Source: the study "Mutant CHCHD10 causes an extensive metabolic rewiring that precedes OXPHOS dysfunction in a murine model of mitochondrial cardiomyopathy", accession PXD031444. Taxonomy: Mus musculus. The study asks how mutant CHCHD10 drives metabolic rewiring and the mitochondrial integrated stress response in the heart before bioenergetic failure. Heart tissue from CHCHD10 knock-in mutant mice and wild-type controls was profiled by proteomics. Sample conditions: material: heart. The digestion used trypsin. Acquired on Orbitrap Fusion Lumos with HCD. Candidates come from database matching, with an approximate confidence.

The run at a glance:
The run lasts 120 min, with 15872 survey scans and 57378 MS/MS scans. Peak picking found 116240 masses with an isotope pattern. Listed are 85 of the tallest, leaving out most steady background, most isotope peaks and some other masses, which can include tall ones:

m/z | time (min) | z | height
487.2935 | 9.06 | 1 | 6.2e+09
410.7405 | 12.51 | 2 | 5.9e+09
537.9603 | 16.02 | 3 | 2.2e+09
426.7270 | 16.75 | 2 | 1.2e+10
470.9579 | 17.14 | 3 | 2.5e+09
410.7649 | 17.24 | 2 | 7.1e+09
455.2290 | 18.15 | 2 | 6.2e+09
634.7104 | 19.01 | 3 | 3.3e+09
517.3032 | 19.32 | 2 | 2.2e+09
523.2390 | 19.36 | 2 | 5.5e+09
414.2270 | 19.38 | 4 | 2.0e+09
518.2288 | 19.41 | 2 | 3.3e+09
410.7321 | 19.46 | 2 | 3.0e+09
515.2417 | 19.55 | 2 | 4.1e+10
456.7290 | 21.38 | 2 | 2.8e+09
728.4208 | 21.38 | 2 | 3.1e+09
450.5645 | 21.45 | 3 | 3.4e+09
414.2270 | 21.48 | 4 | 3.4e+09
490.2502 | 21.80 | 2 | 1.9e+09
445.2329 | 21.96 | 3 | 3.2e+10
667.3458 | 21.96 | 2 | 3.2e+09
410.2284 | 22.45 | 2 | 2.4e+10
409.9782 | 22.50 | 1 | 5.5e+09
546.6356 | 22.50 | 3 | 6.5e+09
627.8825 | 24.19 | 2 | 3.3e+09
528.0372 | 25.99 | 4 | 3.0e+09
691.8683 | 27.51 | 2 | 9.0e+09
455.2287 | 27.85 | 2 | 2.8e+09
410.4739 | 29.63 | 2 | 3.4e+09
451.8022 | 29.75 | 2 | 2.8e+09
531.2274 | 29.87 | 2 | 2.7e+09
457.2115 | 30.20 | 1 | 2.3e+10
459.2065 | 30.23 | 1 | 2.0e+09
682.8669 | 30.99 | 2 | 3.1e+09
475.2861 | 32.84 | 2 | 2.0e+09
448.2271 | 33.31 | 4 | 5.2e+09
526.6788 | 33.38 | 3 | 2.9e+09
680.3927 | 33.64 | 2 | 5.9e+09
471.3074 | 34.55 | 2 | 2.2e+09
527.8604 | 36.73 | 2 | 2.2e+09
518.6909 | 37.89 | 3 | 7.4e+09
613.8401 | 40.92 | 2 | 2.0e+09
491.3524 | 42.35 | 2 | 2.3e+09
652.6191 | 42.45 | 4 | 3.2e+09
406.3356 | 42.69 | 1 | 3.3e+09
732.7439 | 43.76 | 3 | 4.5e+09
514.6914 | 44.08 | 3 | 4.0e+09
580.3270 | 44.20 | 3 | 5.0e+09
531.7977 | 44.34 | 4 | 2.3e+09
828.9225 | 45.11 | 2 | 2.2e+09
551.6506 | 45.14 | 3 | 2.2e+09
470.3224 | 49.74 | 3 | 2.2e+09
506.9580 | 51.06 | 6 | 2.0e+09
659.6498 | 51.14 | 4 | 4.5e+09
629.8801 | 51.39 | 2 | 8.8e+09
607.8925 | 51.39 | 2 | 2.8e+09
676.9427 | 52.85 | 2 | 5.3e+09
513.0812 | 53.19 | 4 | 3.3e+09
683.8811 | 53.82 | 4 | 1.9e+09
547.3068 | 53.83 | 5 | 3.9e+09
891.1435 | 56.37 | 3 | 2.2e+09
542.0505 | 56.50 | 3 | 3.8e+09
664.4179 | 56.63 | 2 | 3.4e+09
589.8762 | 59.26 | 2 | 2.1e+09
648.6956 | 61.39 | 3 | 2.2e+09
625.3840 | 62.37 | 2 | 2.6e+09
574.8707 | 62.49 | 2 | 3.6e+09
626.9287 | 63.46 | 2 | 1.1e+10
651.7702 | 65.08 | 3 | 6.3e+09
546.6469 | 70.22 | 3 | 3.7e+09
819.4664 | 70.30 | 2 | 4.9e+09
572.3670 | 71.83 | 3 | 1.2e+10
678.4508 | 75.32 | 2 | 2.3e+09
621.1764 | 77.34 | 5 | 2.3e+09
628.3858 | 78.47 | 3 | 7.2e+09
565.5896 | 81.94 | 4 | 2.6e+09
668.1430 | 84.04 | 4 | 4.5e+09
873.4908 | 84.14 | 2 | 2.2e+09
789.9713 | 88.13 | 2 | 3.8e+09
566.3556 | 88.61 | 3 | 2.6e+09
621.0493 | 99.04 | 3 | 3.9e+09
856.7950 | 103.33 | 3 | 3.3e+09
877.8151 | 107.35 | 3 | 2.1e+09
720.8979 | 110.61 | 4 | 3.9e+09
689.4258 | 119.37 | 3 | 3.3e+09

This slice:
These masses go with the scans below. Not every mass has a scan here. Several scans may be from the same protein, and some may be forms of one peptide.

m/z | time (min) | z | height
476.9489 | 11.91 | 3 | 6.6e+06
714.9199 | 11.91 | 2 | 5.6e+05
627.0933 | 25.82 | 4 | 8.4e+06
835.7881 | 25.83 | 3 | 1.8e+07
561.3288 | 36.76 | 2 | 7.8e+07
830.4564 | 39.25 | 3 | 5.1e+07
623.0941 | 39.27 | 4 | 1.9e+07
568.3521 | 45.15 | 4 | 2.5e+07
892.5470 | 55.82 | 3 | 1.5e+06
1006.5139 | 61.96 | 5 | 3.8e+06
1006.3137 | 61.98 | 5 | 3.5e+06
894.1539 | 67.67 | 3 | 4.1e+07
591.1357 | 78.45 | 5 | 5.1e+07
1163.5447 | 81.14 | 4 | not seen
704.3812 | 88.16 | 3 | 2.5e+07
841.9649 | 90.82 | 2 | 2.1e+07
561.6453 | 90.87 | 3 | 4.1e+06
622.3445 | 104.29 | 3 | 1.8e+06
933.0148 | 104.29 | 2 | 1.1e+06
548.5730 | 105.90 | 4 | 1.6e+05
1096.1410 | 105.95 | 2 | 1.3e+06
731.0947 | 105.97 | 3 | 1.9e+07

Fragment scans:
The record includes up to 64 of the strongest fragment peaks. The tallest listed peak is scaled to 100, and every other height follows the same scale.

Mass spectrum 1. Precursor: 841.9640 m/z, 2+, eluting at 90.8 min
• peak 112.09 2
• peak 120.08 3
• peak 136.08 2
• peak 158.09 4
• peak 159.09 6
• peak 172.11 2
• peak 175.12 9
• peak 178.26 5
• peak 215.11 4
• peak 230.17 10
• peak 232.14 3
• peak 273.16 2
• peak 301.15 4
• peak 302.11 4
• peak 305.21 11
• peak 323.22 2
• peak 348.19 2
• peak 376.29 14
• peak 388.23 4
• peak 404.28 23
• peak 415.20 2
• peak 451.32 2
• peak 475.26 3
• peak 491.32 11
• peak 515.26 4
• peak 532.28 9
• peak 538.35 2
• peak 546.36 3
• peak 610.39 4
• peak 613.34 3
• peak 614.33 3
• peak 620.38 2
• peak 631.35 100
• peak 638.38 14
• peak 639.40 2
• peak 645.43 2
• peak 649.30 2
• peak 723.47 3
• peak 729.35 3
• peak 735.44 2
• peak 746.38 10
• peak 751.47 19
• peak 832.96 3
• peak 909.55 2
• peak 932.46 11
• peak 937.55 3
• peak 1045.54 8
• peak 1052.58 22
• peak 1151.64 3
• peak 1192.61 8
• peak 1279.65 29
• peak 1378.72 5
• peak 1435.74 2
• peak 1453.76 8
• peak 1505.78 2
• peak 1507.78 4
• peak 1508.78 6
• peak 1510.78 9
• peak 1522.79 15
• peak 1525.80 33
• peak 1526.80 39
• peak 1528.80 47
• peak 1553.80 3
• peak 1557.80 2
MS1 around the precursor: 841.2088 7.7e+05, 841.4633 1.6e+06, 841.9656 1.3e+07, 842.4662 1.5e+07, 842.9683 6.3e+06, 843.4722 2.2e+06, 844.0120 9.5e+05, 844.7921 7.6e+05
Putative IDs:
1. [TMTpro]-VSFLWDVGSGVGR, firm
Protein: Laminin subunit alpha-2 (Lama2, Q60675)
Peak identities:
631.35	y7
1279.65	y12
404.28	b1
1052.58	b6
751.47	b4
376.29	a1
638.38	b3
305.21	tag ion
932.46	y9
491.32	b2
746.38	y8
175.12	y1
532.28	y6
1045.54	y10
1192.61	y11
159.09	imm W
388.23	y4
610.39	a3
515.26	y6-NH3
158.09	y1-NH3
215.11	y2-NH3
301.15	int(VGSG)
302.11	int(WD)
937.55	b5
832.96	parent-H2O²⁺
614.33	y7-NH3
723.47	a4
729.35	y8-NH3
613.34	y7-H2O
1151.64	b7
232.14	y2
475.26	y5
120.08	imm F
112.09	imm R-NH3
620.38	b3-H2O
348.19	int(SFL)
909.55	a5
415.20	int(LWD)

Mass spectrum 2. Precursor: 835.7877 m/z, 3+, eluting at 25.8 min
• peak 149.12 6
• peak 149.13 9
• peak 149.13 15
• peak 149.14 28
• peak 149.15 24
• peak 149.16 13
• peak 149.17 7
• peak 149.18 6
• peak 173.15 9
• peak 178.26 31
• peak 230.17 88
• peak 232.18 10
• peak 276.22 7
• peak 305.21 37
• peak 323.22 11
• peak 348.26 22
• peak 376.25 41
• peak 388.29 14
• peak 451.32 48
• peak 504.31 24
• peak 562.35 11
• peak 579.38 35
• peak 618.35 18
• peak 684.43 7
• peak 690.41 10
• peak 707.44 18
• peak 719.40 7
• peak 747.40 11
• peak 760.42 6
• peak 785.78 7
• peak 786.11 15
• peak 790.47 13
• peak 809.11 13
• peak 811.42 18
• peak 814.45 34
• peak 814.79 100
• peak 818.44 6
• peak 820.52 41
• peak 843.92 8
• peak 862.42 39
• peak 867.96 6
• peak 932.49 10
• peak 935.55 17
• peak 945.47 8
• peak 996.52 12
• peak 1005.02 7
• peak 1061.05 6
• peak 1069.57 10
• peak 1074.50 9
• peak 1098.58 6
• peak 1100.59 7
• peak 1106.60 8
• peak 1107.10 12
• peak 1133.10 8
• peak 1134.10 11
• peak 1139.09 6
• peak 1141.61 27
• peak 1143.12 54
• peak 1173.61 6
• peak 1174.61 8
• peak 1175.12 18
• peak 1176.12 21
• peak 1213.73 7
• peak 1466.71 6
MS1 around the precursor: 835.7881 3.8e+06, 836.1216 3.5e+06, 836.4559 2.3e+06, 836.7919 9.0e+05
Putative IDs:
1. [TMTpro]-AQNEDM[Oxidation]EK[TMTpro]DLQQK[TMTpro], firm
Protein: Laminin subunit alpha-2 (Lama2, Q60675)
Peak identities:
451.32	y1
376.25	b1
820.52	y4
862.42	b5
305.21	tag ion
579.38	y2
814.45	parent-CH4SO³⁺
504.31	b2
348.26	a1
618.35	b3
707.44	y3
935.55	y5
790.47	int(EK[TMTpro]DL)
747.40	b4
562.35	y2-NH3
690.41	y3-NH3
1074.50	b7-CH4SO
684.43	y6²⁺
719.40	a4

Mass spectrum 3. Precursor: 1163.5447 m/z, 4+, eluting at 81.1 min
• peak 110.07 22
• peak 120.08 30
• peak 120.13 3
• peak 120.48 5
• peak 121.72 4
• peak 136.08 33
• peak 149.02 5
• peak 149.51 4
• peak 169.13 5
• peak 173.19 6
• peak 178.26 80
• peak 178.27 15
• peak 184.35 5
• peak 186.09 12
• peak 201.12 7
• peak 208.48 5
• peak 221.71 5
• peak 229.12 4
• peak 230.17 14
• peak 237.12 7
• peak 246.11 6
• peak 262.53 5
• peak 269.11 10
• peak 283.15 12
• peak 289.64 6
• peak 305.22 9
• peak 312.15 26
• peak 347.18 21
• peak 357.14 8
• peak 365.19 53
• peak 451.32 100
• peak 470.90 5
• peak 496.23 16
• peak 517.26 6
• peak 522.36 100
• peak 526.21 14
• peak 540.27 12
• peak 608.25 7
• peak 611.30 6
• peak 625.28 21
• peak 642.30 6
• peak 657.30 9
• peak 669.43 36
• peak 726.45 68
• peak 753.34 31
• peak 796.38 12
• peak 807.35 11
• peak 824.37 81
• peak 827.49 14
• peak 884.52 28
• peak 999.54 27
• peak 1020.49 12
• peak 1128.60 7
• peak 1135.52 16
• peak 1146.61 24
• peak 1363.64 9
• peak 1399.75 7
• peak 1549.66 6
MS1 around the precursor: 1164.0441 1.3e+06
Putative IDs:
1. NLHMEQAPVDLDQPTSSFHVGTC[Carbamidomethyl]FANAESGTYFDGTGFAK[TMTpro], good
Protein: Laminin subunit alpha-2 (Lama2, Q60675)
Peak identities:
522.36	y2
451.32	y1
824.37	b7
726.45	y4
365.19	b3
669.43	y3
136.08	imm Y
753.34	b6
120.08	imm F
884.52	y6
999.54	y7
312.15	int(PVD)
1146.61	y8
110.07	imm H
347.18	b3-H2O
625.28	b5
496.23	b4
1135.52	b10
526.21	int(HMEQ)
827.49	y5
186.09	int(AN)
540.27	int(PVDLD)
1020.49	b9
796.38	a7
807.35	b7-NH3
269.11	int(HM)
1363.64	b12
657.30	int(PTSSFH)
305.22	tag ion
201.12	int(DL-CO)
608.25	b5-NH3
1128.60	y8-H2O
246.11	int(SGT)
229.12	int(DL)

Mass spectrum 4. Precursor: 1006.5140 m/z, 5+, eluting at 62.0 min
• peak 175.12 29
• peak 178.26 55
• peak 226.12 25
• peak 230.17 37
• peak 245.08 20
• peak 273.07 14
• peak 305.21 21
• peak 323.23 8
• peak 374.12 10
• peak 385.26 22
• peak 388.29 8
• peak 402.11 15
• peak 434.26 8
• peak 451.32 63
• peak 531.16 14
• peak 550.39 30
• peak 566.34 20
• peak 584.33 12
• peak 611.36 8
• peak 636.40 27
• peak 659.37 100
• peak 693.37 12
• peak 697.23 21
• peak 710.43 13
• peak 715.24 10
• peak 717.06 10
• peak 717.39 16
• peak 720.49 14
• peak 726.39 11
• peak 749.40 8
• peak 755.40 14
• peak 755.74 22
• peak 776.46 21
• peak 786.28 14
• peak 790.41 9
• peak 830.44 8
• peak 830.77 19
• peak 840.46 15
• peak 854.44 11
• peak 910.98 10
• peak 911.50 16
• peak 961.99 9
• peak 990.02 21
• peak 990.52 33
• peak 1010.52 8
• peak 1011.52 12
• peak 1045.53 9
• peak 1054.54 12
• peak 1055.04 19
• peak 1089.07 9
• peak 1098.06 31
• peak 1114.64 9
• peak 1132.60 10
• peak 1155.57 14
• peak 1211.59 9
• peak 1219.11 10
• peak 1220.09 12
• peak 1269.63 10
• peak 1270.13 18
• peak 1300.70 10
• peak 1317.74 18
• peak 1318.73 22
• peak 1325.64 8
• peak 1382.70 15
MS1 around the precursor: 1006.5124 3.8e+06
Putative IDs:
1. [TMTpro]-EK[TMTpro]EGDC[Carbamidomethyl]K[TMTpro]GC[Carbamidomethyl]TVSPQVEDSEGTIQFDGEGYALVSRPIR at M+2, good
2. [TMTpro]-EK[TMTpro]EGDC[Carbamidomethyl]K[TMTpro]GC[Carbamidomethyl]TVSPQ[Deamidated]VEDSEGTIQFDGEGYALVSRPIR at M+1, speculative
A deamidated peptide is hard to tell from a heavier isotope of the unmodified one.
Protein: Laminin subunit alpha-2 (Lama2, Q60675)
Peak identities, assuming the first:
659.37	y12²⁺
990.52	y18²⁺ iso1
1098.06	y20²⁺
175.12	y1
226.12	int(PQ)
755.74	b12³⁺ iso1
385.26	y3
1318.73	y12 iso1
305.21	tag ion
990.02	y18²⁺
245.08	int(ED)
566.34	y10²⁺
1055.04	y19²⁺ iso1
830.77	b14³⁺ iso1
1270.13	y23²⁺ iso1
1317.74	y12
1155.57	y21²⁺
755.40	b12³⁺
710.43	y6-NH3
693.37	b10³⁺
1054.54	y19²⁺
584.33	b5²⁺
1220.09	y22²⁺
726.39	b11³⁺
854.44	y15²⁺
910.98	y16²⁺
1269.63	y23²⁺
1132.60	b12²⁺
1300.70	y12-NH3
790.41	y14²⁺
1089.07	b11²⁺
1045.53	y19-H2O²⁺
1114.64	y10-NH3
1211.59	y22-NH3²⁺
1325.64	y33³⁺
611.36	y5-NH3
830.44	b14³⁺
434.26	b1

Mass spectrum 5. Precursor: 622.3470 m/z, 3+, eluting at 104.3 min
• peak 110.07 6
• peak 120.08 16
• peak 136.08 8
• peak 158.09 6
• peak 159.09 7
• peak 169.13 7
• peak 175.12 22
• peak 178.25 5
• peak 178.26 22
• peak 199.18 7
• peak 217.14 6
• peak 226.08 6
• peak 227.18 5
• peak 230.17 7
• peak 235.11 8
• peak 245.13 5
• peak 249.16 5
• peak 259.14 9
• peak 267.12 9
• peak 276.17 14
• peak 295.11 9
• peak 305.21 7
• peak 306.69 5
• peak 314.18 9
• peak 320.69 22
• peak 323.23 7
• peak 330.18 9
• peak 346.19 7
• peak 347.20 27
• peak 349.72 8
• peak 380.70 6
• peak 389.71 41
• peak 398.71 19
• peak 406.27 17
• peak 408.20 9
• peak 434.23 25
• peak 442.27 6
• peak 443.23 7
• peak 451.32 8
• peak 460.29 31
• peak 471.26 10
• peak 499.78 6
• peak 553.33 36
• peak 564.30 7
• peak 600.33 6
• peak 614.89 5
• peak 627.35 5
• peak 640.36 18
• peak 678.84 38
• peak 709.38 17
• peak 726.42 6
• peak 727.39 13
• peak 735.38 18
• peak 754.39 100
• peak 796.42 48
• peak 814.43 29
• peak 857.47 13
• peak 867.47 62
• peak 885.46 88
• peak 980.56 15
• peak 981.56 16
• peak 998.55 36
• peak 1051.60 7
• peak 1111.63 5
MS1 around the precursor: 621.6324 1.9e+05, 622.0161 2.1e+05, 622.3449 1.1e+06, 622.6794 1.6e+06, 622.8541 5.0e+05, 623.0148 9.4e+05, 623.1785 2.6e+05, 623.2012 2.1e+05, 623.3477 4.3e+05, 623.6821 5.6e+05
Putative IDs:
1. [TMTpro]-TFSSSALLMYLATR, firm
Protein: Laminin subunit alpha-2 (Lama2, Q60675)
Peak identities:
754.39	y6
885.46	b6
867.47	y7
796.42	b5-H2O
553.33	b2
998.55	b7
460.29	y4
814.43	b5
347.20	y3
175.12	y1
640.36	b3
709.38	b4-H2O
406.27	b1
120.08	imm F
981.56	y8 iso1
980.56	y8
276.17	y2
727.39	b4
857.47	a6
259.14	y2-NH3
295.11	int(MY)
408.20	int(LMY)
267.12	int(MY-CO)
330.18	y3-NH3
235.11	int(FS)
136.08	imm Y
305.21	tag ion
1051.60	y9
199.18	int(LL-CO)
442.27	y4-H2O
217.14	int(LM-CO)
158.09	y1-NH3
245.13	int(LM)
1111.63	b8
227.18	int(LL)

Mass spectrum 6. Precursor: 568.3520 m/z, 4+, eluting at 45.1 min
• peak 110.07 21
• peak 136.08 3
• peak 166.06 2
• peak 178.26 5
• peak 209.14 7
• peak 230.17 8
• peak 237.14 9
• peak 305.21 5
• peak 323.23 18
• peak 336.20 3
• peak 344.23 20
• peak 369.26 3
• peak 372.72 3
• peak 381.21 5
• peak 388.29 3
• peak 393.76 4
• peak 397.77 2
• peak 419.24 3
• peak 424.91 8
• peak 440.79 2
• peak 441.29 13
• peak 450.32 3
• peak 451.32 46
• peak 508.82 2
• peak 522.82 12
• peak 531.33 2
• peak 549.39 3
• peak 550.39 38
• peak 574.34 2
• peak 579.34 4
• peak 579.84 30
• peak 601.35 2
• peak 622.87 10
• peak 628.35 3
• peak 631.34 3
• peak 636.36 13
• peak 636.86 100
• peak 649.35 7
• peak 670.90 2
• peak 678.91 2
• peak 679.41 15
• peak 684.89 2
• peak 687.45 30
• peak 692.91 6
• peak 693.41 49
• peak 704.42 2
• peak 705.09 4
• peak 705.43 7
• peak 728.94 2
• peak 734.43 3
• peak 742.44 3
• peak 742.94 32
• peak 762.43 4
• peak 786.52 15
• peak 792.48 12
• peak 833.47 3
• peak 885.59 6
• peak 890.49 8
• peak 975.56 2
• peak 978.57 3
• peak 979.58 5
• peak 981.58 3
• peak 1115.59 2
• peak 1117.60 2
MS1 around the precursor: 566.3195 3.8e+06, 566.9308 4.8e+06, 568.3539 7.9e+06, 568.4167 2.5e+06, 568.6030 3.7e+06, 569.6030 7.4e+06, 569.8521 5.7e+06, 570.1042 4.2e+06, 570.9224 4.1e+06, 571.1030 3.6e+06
Putative IDs:
1. [TMTpro]-K[TMTpro]GSYNNIVVHVK[TMTpro], firm
Protein: Laminin subunit alpha-2 (Lama2, Q60675)
Peak identities:
636.86	b6²⁺
693.41	b7²⁺
451.32	y1
550.39	y2
742.94	b8²⁺
579.84	b5²⁺
687.45	y3
110.07	imm H
344.23	y3²⁺
786.52	y4
441.29	b3²⁺
792.48	b9²⁺
522.82	b4²⁺
237.14	int(VH)
209.14	int(VH-CO)
885.59	y5
305.21	tag ion
393.76	y4²⁺
336.20	int(VVH)
136.08	imm Y
734.43	b8-NH3²⁺
628.35	b6-NH3²⁺
369.26	b1²⁺
397.77	b2²⁺
684.89	b7-NH3²⁺
574.34	b10³⁺

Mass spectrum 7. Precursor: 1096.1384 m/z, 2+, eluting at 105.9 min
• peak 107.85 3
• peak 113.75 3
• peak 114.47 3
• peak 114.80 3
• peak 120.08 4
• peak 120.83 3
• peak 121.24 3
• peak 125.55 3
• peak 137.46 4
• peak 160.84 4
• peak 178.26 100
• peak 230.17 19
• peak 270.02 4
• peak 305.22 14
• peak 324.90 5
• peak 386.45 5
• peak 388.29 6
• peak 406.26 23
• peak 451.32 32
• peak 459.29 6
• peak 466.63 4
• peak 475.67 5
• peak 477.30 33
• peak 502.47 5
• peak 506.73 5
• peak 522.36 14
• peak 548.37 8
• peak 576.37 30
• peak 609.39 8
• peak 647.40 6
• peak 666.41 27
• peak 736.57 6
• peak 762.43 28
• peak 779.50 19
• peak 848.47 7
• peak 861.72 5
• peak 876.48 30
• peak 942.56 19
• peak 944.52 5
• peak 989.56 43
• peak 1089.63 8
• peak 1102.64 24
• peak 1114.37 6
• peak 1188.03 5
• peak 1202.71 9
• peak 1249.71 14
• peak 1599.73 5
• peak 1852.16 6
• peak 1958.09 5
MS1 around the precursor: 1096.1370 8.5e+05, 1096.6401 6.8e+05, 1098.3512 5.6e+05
Putative IDs:
1. [TMTpro]-TAVADNLLFYLGSAK[TMTpro], firm
Protein: Laminin subunit alpha-2 (Lama2, Q60675)
Peak identities:
989.56	b7
477.30	b2
451.32	y1
576.37	b3
876.48	b6
762.43	b5
666.41	y4
1102.64	b8
406.26	b1
779.50	y5
942.56	y6
522.36	y2
1249.71	b9
305.22	tag ion
1202.71	y8
1089.63	y7
548.37	a3
609.39	y3
647.40	b4
459.29	b2-H2O
120.08	imm F

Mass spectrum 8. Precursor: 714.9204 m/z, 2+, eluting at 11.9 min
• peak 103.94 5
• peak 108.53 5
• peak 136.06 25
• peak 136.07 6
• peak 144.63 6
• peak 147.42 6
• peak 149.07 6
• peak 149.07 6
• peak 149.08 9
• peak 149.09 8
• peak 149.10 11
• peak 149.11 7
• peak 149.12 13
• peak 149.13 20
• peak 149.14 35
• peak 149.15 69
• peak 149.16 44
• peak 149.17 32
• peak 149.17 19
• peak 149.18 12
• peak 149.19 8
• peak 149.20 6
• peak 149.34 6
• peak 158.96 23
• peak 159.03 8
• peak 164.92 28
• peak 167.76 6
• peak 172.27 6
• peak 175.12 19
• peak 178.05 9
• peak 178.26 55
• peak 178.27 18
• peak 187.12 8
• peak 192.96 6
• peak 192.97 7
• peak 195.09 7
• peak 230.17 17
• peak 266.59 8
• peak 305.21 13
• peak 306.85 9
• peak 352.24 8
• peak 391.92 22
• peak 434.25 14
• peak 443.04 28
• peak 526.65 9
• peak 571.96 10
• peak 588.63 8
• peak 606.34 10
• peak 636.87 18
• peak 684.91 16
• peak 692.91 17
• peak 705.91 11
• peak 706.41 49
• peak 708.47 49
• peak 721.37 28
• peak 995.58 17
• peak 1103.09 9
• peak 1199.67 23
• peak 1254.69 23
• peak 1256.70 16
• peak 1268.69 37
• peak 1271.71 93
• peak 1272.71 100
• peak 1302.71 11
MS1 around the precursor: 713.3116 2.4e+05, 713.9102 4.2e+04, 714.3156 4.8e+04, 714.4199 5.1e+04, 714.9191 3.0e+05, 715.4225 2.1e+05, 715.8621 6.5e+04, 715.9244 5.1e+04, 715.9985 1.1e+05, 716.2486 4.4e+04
Putative IDs:
1. [TMTpro]-EATDK[TMTpro]TR, fair
Protein: Laminin subunit alpha-2 (Lama2, Q60675), if the peptide is right
Peak identities:
708.47	y3
706.41	parent-NH3²⁺
721.37	b4
1254.69	b6
175.12	y1
995.58	y6
434.25	b1
305.21	tag ion
705.91	parent-H2O²⁺
606.34	b3

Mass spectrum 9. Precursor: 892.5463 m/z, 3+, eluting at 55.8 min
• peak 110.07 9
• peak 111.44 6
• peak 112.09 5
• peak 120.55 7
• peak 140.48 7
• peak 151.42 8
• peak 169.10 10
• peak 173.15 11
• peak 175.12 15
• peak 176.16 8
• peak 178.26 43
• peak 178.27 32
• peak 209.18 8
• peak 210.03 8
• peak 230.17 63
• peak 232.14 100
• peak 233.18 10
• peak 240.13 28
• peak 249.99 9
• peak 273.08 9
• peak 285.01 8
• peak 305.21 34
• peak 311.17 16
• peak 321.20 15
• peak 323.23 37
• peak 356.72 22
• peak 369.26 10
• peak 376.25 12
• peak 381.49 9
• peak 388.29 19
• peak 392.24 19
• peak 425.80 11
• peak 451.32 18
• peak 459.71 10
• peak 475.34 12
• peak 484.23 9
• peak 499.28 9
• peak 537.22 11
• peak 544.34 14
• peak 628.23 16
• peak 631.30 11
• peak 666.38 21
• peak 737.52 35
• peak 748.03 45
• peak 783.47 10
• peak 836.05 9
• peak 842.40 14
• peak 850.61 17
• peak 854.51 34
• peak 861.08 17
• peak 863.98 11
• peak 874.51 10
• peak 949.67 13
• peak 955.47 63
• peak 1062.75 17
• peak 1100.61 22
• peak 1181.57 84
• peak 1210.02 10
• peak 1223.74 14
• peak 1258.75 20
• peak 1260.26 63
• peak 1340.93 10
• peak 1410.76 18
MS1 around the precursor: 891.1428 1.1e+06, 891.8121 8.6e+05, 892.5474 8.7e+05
Putative IDs:
1. [TMTpro]-K[TMTpro]IVIK[TMTpro]PEPNLFHDGR, firm
Protein: Laminin subunit alpha-2 (Lama2, Q60675)
Peak identities:
232.14	y2
1181.57	y10
955.47	y8
748.03	b5²⁺
737.52	b1
305.21	tag ion
1062.75	b4
850.61	b2
861.08	b7²⁺
175.12	y1
949.67	b3
475.34	b3²⁺
863.98	y12²⁺
631.30	y5
425.80	b2²⁺
369.26	b1²⁺
484.23	y4
110.07	imm H
112.09	imm R-NH3

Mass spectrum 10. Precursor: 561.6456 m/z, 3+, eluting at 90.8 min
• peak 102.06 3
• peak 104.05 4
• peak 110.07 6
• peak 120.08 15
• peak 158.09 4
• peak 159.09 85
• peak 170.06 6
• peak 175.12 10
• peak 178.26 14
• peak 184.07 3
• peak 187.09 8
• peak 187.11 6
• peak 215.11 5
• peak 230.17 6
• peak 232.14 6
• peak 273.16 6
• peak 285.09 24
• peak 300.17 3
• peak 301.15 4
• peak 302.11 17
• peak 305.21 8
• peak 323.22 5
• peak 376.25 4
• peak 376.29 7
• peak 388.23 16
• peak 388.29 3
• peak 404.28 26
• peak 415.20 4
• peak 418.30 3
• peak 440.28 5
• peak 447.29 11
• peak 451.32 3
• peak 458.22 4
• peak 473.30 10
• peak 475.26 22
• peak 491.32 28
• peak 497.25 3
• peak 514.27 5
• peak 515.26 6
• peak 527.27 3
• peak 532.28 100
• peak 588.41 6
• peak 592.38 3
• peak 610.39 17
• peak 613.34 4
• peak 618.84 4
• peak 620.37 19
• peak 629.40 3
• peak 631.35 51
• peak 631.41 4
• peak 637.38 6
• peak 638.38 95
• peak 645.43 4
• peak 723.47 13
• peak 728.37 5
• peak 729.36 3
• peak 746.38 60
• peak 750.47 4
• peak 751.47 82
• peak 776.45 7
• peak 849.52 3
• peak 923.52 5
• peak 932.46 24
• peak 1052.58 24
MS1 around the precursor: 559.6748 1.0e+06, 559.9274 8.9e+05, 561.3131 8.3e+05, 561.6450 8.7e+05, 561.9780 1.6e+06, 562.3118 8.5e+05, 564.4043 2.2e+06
The same neutral mass as scan 1, at another charge and at about the same time. Recurring here: scan 1's y1, y2, y4, y5, y6, y7, y8 and y9.
Putative IDs:
1. [TMTpro]-VSFLWDVGSGVGR, firm
Protein: Laminin subunit alpha-2 (Lama2, Q60675)
Peak identities:
532.28	y6
638.38	b3
159.09	imm W
751.47	b4
746.38	y8
631.35	y7
491.32	b2
404.28	b1
1052.58	b6
932.46	y9
475.26	y5
620.37	b3-H2O
302.11	int(WD)
610.39	a3
388.23	y4
120.08	imm F
723.47	a4
473.30	b2-H2O
175.12	y1
305.21	tag ion
376.29	a1
515.26	y6-NH3
232.14	y2
514.27	y6-H2O
215.11	y2-NH3
728.37	y8-H2O
458.22	y9-NH3²⁺
158.09	y1-NH3
415.20	int(LWD)
613.34	y7-H2O
301.15	int(VGSG)
729.36	y8-NH3
300.17	int(LW)

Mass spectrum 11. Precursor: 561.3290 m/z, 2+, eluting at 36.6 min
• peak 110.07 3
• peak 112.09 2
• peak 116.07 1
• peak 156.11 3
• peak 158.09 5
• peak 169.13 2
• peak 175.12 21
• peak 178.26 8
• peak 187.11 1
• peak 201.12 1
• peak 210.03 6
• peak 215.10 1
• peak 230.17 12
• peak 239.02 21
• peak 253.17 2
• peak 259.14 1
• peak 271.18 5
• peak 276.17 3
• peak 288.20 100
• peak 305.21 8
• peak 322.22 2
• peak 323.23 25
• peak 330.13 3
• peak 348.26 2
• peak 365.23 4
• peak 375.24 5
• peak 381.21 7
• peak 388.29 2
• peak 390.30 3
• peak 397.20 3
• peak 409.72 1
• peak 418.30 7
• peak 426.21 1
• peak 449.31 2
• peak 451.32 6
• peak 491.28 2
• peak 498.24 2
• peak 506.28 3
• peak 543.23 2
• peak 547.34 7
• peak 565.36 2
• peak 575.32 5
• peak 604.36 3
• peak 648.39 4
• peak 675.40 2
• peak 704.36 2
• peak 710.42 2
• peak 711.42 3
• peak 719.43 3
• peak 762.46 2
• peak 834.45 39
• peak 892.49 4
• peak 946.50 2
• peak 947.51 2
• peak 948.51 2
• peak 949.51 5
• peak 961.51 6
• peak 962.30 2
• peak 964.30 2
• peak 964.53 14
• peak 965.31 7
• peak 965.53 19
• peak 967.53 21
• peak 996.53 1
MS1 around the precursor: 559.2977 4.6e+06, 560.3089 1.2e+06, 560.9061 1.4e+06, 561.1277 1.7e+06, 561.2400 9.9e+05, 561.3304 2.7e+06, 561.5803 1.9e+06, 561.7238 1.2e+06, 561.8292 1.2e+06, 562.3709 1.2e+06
Putative IDs:
1. [TMTpro]-LETADLR, firm
Protein: Laminin subunit alpha-2 (Lama2, Q60675)
Peak identities:
288.20	y2
834.45	b5
175.12	y1
305.21	tag ion
418.30	b1
547.34	b2
271.18	y2-NH3
158.09	y1-NH3
575.32	y5
648.39	b3
390.30	a1
719.43	b4
704.36	y6
112.09	imm R-NH3

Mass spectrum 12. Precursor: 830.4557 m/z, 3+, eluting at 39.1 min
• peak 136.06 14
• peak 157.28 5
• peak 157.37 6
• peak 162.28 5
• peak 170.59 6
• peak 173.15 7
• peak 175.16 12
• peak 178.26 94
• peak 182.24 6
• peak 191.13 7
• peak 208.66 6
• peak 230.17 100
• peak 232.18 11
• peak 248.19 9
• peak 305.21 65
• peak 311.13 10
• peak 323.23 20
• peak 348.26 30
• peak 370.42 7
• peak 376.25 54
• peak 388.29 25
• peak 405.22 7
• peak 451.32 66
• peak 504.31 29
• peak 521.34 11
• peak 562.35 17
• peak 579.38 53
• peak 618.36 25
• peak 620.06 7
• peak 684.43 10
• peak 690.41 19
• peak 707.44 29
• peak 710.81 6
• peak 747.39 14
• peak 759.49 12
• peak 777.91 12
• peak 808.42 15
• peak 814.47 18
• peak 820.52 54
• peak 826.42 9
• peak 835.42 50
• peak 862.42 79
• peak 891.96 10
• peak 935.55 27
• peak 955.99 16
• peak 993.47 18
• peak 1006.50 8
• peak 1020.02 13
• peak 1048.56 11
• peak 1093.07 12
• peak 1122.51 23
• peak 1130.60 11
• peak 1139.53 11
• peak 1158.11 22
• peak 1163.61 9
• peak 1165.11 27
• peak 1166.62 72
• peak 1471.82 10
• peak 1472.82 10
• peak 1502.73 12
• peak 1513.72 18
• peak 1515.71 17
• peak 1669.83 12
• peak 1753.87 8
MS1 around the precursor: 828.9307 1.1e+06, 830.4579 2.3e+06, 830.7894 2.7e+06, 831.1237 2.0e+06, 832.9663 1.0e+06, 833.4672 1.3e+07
Compared with scan 2, the neutral mass is about 16.00 Da lighter. The peaks in common include scan 2's b4, b5, y1, y2, y3, y4, y5 and y6²⁺.
Putative IDs:
1. [TMTpro]-AQNEDMEK[TMTpro]DLQQK[TMTpro], firm
Protein: Laminin subunit alpha-2 (Lama2, Q60675)
Peak identities:
862.42	b5
451.32	y1
305.21	tag ion
376.25	b1
820.52	y4
579.38	y2
835.42	b9²⁺
348.26	a1
504.31	b2
707.44	y3
935.55	y5
618.36	b3
1122.51	b7
690.41	y3-NH3
993.47	b6
814.47	y8²⁺
562.35	y2-NH3
955.99	b11²⁺
808.42	int(DMEK[TMTpro])
747.39	b4
1020.02	b12²⁺
777.91	b8²⁺
1669.83	b9
1048.56	y12-H2O²⁺
684.43	y6²⁺
891.96	b10²⁺
826.42	b9-H2O²⁺

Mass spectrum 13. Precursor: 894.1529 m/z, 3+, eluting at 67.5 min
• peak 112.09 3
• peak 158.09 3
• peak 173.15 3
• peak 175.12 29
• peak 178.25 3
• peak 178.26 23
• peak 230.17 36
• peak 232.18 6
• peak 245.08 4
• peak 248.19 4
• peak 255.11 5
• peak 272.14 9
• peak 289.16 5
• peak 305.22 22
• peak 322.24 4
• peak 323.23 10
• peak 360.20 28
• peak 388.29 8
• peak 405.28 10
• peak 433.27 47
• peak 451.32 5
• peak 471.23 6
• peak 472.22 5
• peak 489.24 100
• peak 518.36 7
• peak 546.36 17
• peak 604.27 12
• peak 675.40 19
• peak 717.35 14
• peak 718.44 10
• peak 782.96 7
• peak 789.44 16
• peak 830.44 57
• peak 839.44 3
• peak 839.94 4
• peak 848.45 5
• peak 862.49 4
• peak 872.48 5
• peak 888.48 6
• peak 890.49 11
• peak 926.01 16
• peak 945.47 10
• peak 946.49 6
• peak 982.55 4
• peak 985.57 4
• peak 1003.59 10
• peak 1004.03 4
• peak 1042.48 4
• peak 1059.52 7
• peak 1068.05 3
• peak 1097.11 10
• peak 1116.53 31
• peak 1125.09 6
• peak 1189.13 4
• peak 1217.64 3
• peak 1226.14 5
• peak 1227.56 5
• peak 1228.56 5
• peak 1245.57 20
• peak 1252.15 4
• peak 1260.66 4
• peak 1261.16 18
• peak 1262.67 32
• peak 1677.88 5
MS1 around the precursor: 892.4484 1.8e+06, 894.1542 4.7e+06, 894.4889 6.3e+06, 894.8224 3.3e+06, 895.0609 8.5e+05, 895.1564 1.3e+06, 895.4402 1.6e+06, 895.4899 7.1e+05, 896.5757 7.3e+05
Putative IDs:
1. [TMTpro]-QIENTLK[TMTpro]EGNDILDEANR, firm
Protein: Laminin subunit alpha-2 (Lama2, Q60675)
Peak identities:
489.24	y4
830.44	y7
433.27	b1
1116.53	y10
175.12	y1
360.20	y3
305.22	tag ion
1245.57	y11
675.40	b3
546.36	b2
789.44	b4
926.01	b11²⁺
717.35	y6
604.27	y5
890.49	b5
945.47	y8
405.28	a1
718.44	b7²⁺
272.14	y2-NH3
518.36	a2
782.96	b8²⁺
471.23	y4-H2O
888.48	parent-NH3³⁺
289.16	y2
1228.56	y11-NH3
872.48	b5-H2O
472.22	y4-NH3
1677.88	y12
1227.56	y11-H2O
1042.48	y9-NH3
839.94	y12²⁺ iso1
862.49	a5
985.57	b6-H2O
982.55	b12²⁺
245.08	int(DE)
112.09	imm R-NH3
839.44	y12²⁺
158.09	y1-NH3
1068.05	y16²⁺

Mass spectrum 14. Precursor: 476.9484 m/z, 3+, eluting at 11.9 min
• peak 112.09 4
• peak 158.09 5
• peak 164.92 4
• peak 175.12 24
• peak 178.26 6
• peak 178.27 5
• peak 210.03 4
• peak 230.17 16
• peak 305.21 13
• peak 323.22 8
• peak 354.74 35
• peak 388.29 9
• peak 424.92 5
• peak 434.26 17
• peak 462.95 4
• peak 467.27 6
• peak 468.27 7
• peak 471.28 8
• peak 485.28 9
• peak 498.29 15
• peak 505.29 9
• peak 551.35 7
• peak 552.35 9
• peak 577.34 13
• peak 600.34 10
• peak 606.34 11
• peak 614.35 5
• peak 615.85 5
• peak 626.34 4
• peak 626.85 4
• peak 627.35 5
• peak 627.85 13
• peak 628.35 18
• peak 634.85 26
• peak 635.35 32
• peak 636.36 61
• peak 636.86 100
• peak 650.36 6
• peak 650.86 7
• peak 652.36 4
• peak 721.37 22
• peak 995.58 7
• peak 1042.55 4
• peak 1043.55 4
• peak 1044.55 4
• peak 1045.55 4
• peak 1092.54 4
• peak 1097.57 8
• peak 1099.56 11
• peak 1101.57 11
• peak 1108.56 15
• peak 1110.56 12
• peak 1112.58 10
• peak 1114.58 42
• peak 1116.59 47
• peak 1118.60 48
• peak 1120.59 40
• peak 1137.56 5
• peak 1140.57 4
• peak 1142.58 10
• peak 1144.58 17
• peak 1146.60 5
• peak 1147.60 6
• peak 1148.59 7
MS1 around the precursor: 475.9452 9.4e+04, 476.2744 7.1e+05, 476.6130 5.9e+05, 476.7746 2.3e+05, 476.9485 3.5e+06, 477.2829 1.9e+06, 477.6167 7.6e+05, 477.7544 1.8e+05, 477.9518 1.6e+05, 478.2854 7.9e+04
Putative IDs:
1. [TMTpro]-EATDK[TMTpro]TR, firm
Protein: Laminin subunit alpha-2 (Lama2, Q60675)
Peak identities:
354.74	y3²⁺
175.12	y1
721.37	b4
434.26	b1
498.29	y6²⁺
305.21	tag ion
577.34	b5²⁺
606.34	b3
505.29	b2
995.58	y6
158.09	y1-NH3
112.09	imm R-NH3

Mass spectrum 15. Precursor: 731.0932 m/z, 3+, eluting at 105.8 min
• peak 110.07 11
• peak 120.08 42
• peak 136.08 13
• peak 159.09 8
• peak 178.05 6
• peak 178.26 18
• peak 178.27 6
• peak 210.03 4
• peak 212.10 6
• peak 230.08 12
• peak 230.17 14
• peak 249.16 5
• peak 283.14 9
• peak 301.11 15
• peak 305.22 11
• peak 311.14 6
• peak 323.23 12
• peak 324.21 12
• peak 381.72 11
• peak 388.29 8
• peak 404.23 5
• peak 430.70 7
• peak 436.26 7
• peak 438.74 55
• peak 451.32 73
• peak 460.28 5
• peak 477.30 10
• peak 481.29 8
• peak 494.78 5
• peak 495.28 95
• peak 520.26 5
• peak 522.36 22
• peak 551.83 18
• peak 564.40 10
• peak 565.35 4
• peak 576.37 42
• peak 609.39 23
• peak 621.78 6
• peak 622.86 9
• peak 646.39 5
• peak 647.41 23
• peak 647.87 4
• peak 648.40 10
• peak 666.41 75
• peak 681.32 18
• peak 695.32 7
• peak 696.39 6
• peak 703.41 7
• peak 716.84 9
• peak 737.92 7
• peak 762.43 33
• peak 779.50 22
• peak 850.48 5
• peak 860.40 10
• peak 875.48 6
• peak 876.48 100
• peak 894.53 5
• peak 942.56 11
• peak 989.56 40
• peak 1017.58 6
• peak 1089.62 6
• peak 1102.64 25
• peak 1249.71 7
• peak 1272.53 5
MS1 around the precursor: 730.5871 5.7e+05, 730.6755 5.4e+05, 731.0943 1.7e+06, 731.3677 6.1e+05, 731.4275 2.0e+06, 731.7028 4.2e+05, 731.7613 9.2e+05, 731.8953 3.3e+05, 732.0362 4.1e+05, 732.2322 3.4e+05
Same neutral mass as scan 7, in a different charge state and at about the same time. The peaks in common include that scan's b9, y1, y2, y3, y4, y5, y6 and y7.
Putative IDs:
1. [TMTpro]-TAVADNLLFYLGSAK[TMTpro], firm
Protein: Laminin subunit alpha-2 (Lama2, Q60675)
Peak identities:
876.48	b6
666.41	y4
451.32	y1
120.08	imm F
576.37	b3
989.56	b7
762.43	b5
1102.64	b8
609.39	y3
647.41	b4
522.36	y2
779.50	y5
301.11	int(ADN)
136.08	imm Y
230.08	int(DN)
942.56	y6
305.22	tag ion
477.30	b2
648.40	y4-H2O
283.14	int(FY-CO)
1249.71	b9
1089.62	y7
311.14	int(FY)

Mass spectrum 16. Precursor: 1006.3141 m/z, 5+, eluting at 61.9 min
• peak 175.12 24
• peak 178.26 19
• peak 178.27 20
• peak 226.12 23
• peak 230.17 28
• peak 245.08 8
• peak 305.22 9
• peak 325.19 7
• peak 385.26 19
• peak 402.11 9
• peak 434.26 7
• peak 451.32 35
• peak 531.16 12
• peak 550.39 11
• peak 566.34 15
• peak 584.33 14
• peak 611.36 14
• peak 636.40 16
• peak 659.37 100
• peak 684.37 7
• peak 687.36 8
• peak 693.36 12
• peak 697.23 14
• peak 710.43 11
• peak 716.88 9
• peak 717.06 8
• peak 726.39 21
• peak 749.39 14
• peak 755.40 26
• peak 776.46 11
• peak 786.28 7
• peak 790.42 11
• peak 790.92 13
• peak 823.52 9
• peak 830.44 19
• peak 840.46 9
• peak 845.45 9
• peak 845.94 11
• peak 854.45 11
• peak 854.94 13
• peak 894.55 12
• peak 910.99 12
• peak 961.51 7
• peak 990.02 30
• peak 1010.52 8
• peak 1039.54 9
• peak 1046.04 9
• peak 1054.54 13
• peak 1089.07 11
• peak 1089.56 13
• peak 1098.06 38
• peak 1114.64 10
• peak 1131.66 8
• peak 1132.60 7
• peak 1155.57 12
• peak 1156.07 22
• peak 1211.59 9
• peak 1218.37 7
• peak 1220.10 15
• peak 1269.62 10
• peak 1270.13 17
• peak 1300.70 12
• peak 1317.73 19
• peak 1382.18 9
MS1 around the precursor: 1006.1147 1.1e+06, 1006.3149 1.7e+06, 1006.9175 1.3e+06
Putative IDs:
1. [TMTpro]-EK[TMTpro]EGDC[Carbamidomethyl]K[TMTpro]GC[Carbamidomethyl]TVSPQVEDSEGTIQFDGEGYALVSRPIR at M+1, good
Protein: Laminin subunit alpha-2 (Lama2, Q60675)
Peak identities:
659.37	y12²⁺
1098.06	y20²⁺
990.02	y18²⁺
755.40	b12³⁺
175.12	y1
226.12	int(PQ)
1156.07	y21²⁺ iso1
726.39	b11³⁺
830.44	b14³⁺
385.26	y3
1317.73	y12
1270.13	y23²⁺ iso1
1220.10	y22²⁺
566.34	y10²⁺
584.33	b5²⁺
611.36	y5-NH3
1054.54	y19²⁺
854.94	y15²⁺ iso1
1089.56	y20-NH3²⁺
790.92	y14²⁺ iso1
693.36	b10³⁺
1300.70	y12-NH3
910.99	y16²⁺
894.55	y8-NH3
1155.57	y21²⁺
790.42	y14²⁺
854.45	y15²⁺
1089.07	b11²⁺
710.43	y6-NH3
845.94	y15-NH3²⁺
1269.62	y23²⁺
1114.64	y10-NH3
1211.59	y22-NH3²⁺
305.22	tag ion
845.45	y15-H2O²⁺
1382.18	y25²⁺
823.52	y7-NH3
1039.54	b10²⁺
1046.04	y19-NH3²⁺
716.88	y13²⁺
1131.66	y10
245.08	int(ED)
434.26	b1
1132.60	b12²⁺
325.19	int(PQV)
961.51	y17²⁺

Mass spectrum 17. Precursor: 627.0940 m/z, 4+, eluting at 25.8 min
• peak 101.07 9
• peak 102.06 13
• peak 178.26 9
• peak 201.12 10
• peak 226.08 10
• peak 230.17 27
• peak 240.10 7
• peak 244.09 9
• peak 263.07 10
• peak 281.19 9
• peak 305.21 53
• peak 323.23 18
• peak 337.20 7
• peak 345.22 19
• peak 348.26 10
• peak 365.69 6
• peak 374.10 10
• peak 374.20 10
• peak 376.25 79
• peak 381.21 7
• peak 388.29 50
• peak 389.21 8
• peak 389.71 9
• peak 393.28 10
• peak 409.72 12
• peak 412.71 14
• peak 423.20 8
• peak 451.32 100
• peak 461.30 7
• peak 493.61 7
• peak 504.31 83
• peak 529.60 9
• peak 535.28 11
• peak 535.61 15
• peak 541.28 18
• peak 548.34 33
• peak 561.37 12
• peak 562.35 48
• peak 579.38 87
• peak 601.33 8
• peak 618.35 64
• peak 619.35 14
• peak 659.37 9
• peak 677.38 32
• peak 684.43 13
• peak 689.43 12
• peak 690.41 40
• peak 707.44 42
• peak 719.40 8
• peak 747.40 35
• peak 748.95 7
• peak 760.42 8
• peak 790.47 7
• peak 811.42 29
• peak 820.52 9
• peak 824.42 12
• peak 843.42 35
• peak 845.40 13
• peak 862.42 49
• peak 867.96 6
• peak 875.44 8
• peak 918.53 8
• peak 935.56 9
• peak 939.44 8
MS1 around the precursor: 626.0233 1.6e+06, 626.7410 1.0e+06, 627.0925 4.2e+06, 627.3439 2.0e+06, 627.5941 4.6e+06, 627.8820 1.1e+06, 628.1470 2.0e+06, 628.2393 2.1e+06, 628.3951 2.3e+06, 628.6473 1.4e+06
Same neutral mass as scan 2, at another charge and at about the same time. Recurring here: that scan's b4, b5, y1, y2, y3, y4, y5 and y6²⁺.
Putative IDs:
1. [TMTpro]-AQNEDM[Oxidation]EK[TMTpro]DLQQK[TMTpro], firm
Protein: Laminin subunit alpha-2 (Lama2, Q60675)
Peak identities:
451.32	y1
579.38	y2
504.31	b2
376.25	b1
618.35	b3
305.21	tag ion
862.42	b5
562.35	y2-NH3
707.44	y3
690.41	y3-NH3
747.40	b4
843.42	b9²⁺
548.34	int(K[TMTpro]D)
677.38	int(EK[TMTpro]D)
845.40	b5-NH3
102.06	imm E
684.43	y6²⁺
561.37	y2-H2O
824.42	int(DM[Oxidation]EK[TMTpro])
689.43	y3-H2O
226.08	int(NE-H2O)
263.07	int(DM[Oxidation])
348.26	a1
820.52	y4
659.37	int(EK[TMTpro]D-H2O)
244.09	int(NE)
101.07	imm Q
935.56	y5
719.40	a4
918.53	y5-NH3
601.33	b3-NH3
748.95	y7²⁺

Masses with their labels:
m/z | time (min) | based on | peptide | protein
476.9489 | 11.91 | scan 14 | [TMTpro]-EATDK[TMTpro]TR | Lama2
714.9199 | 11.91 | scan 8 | [TMTpro]-EATDK[TMTpro]TR (uncertain) | Lama2, if the peptide is right
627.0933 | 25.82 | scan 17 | [TMTpro]-AQNEDM[Oxidation]EK[TMTpro]DLQQK[TMTpro] | Lama2
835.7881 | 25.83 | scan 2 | [TMTpro]-AQNEDM[Oxidation]EK[TMTpro]DLQQK[TMTpro] | Lama2
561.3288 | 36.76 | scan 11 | [TMTpro]-LETADLR | Lama2
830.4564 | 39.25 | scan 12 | [TMTpro]-AQNEDMEK[TMTpro]DLQQK[TMTpro] | Lama2
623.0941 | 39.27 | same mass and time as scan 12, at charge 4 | [TMTpro]-AQNEDMEK[TMTpro]DLQQK[TMTpro] | Lama2
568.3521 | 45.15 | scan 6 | [TMTpro]-K[TMTpro]GSYNNIVVHVK[TMTpro] | Lama2
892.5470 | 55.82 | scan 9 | [TMTpro]-K[TMTpro]IVIK[TMTpro]PEPNLFHDGR | Lama2
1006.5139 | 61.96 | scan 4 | [TMTpro]-EK[TMTpro]EGDC[Carbamidomethyl]K[TMTpro]GC[Carbamidomethyl]TVSPQVEDSEGTIQFDGEGYALVSRPIR at M+2 | Lama2
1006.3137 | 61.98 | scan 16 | [TMTpro]-EK[TMTpro]EGDC[Carbamidomethyl]K[TMTpro]GC[Carbamidomethyl]TVSPQVEDSEGTIQFDGEGYALVSRPIR at M+1 | Lama2
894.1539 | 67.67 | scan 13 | [TMTpro]-QIENTLK[TMTpro]EGNDILDEANR | Lama2
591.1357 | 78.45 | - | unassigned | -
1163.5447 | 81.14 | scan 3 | NLHMEQAPVDLDQPTSSFHVGTC[Carbamidomethyl]FANAESGTYFDGTGFAK[TMTpro] | Lama2
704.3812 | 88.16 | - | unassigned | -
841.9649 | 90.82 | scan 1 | [TMTpro]-VSFLWDVGSGVGR | Lama2
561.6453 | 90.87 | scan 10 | [TMTpro]-VSFLWDVGSGVGR | Lama2
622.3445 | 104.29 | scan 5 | [TMTpro]-TFSSSALLMYLATR | Lama2
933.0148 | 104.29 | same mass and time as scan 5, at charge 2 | [TMTpro]-TFSSSALLMYLATR | Lama2
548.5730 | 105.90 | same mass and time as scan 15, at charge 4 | [TMTpro]-TAVADNLLFYLGSAK[TMTpro] | Lama2
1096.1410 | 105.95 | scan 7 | [TMTpro]-TAVADNLLFYLGSAK[TMTpro] | Lama2
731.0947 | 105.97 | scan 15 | [TMTpro]-TAVADNLLFYLGSAK[TMTpro] | Lama2

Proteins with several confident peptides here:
- Scans 1, 2, 3, 4, 5, 6, 7, 9, 10, 11, 12, 13, 14, 15, 16 and 17: 11 peptides of Laminin subunit alpha-2 (Lama2, Q60675). These scans cover residues 1759-1771, 1788-1794, 1823-1840, 1998-2004, 2160-2186, 2200-2212, 2316-2352, 2366-2379, 2604-2618 and 2908-2947 of its 3118 residues. Scan 8 may belong here too.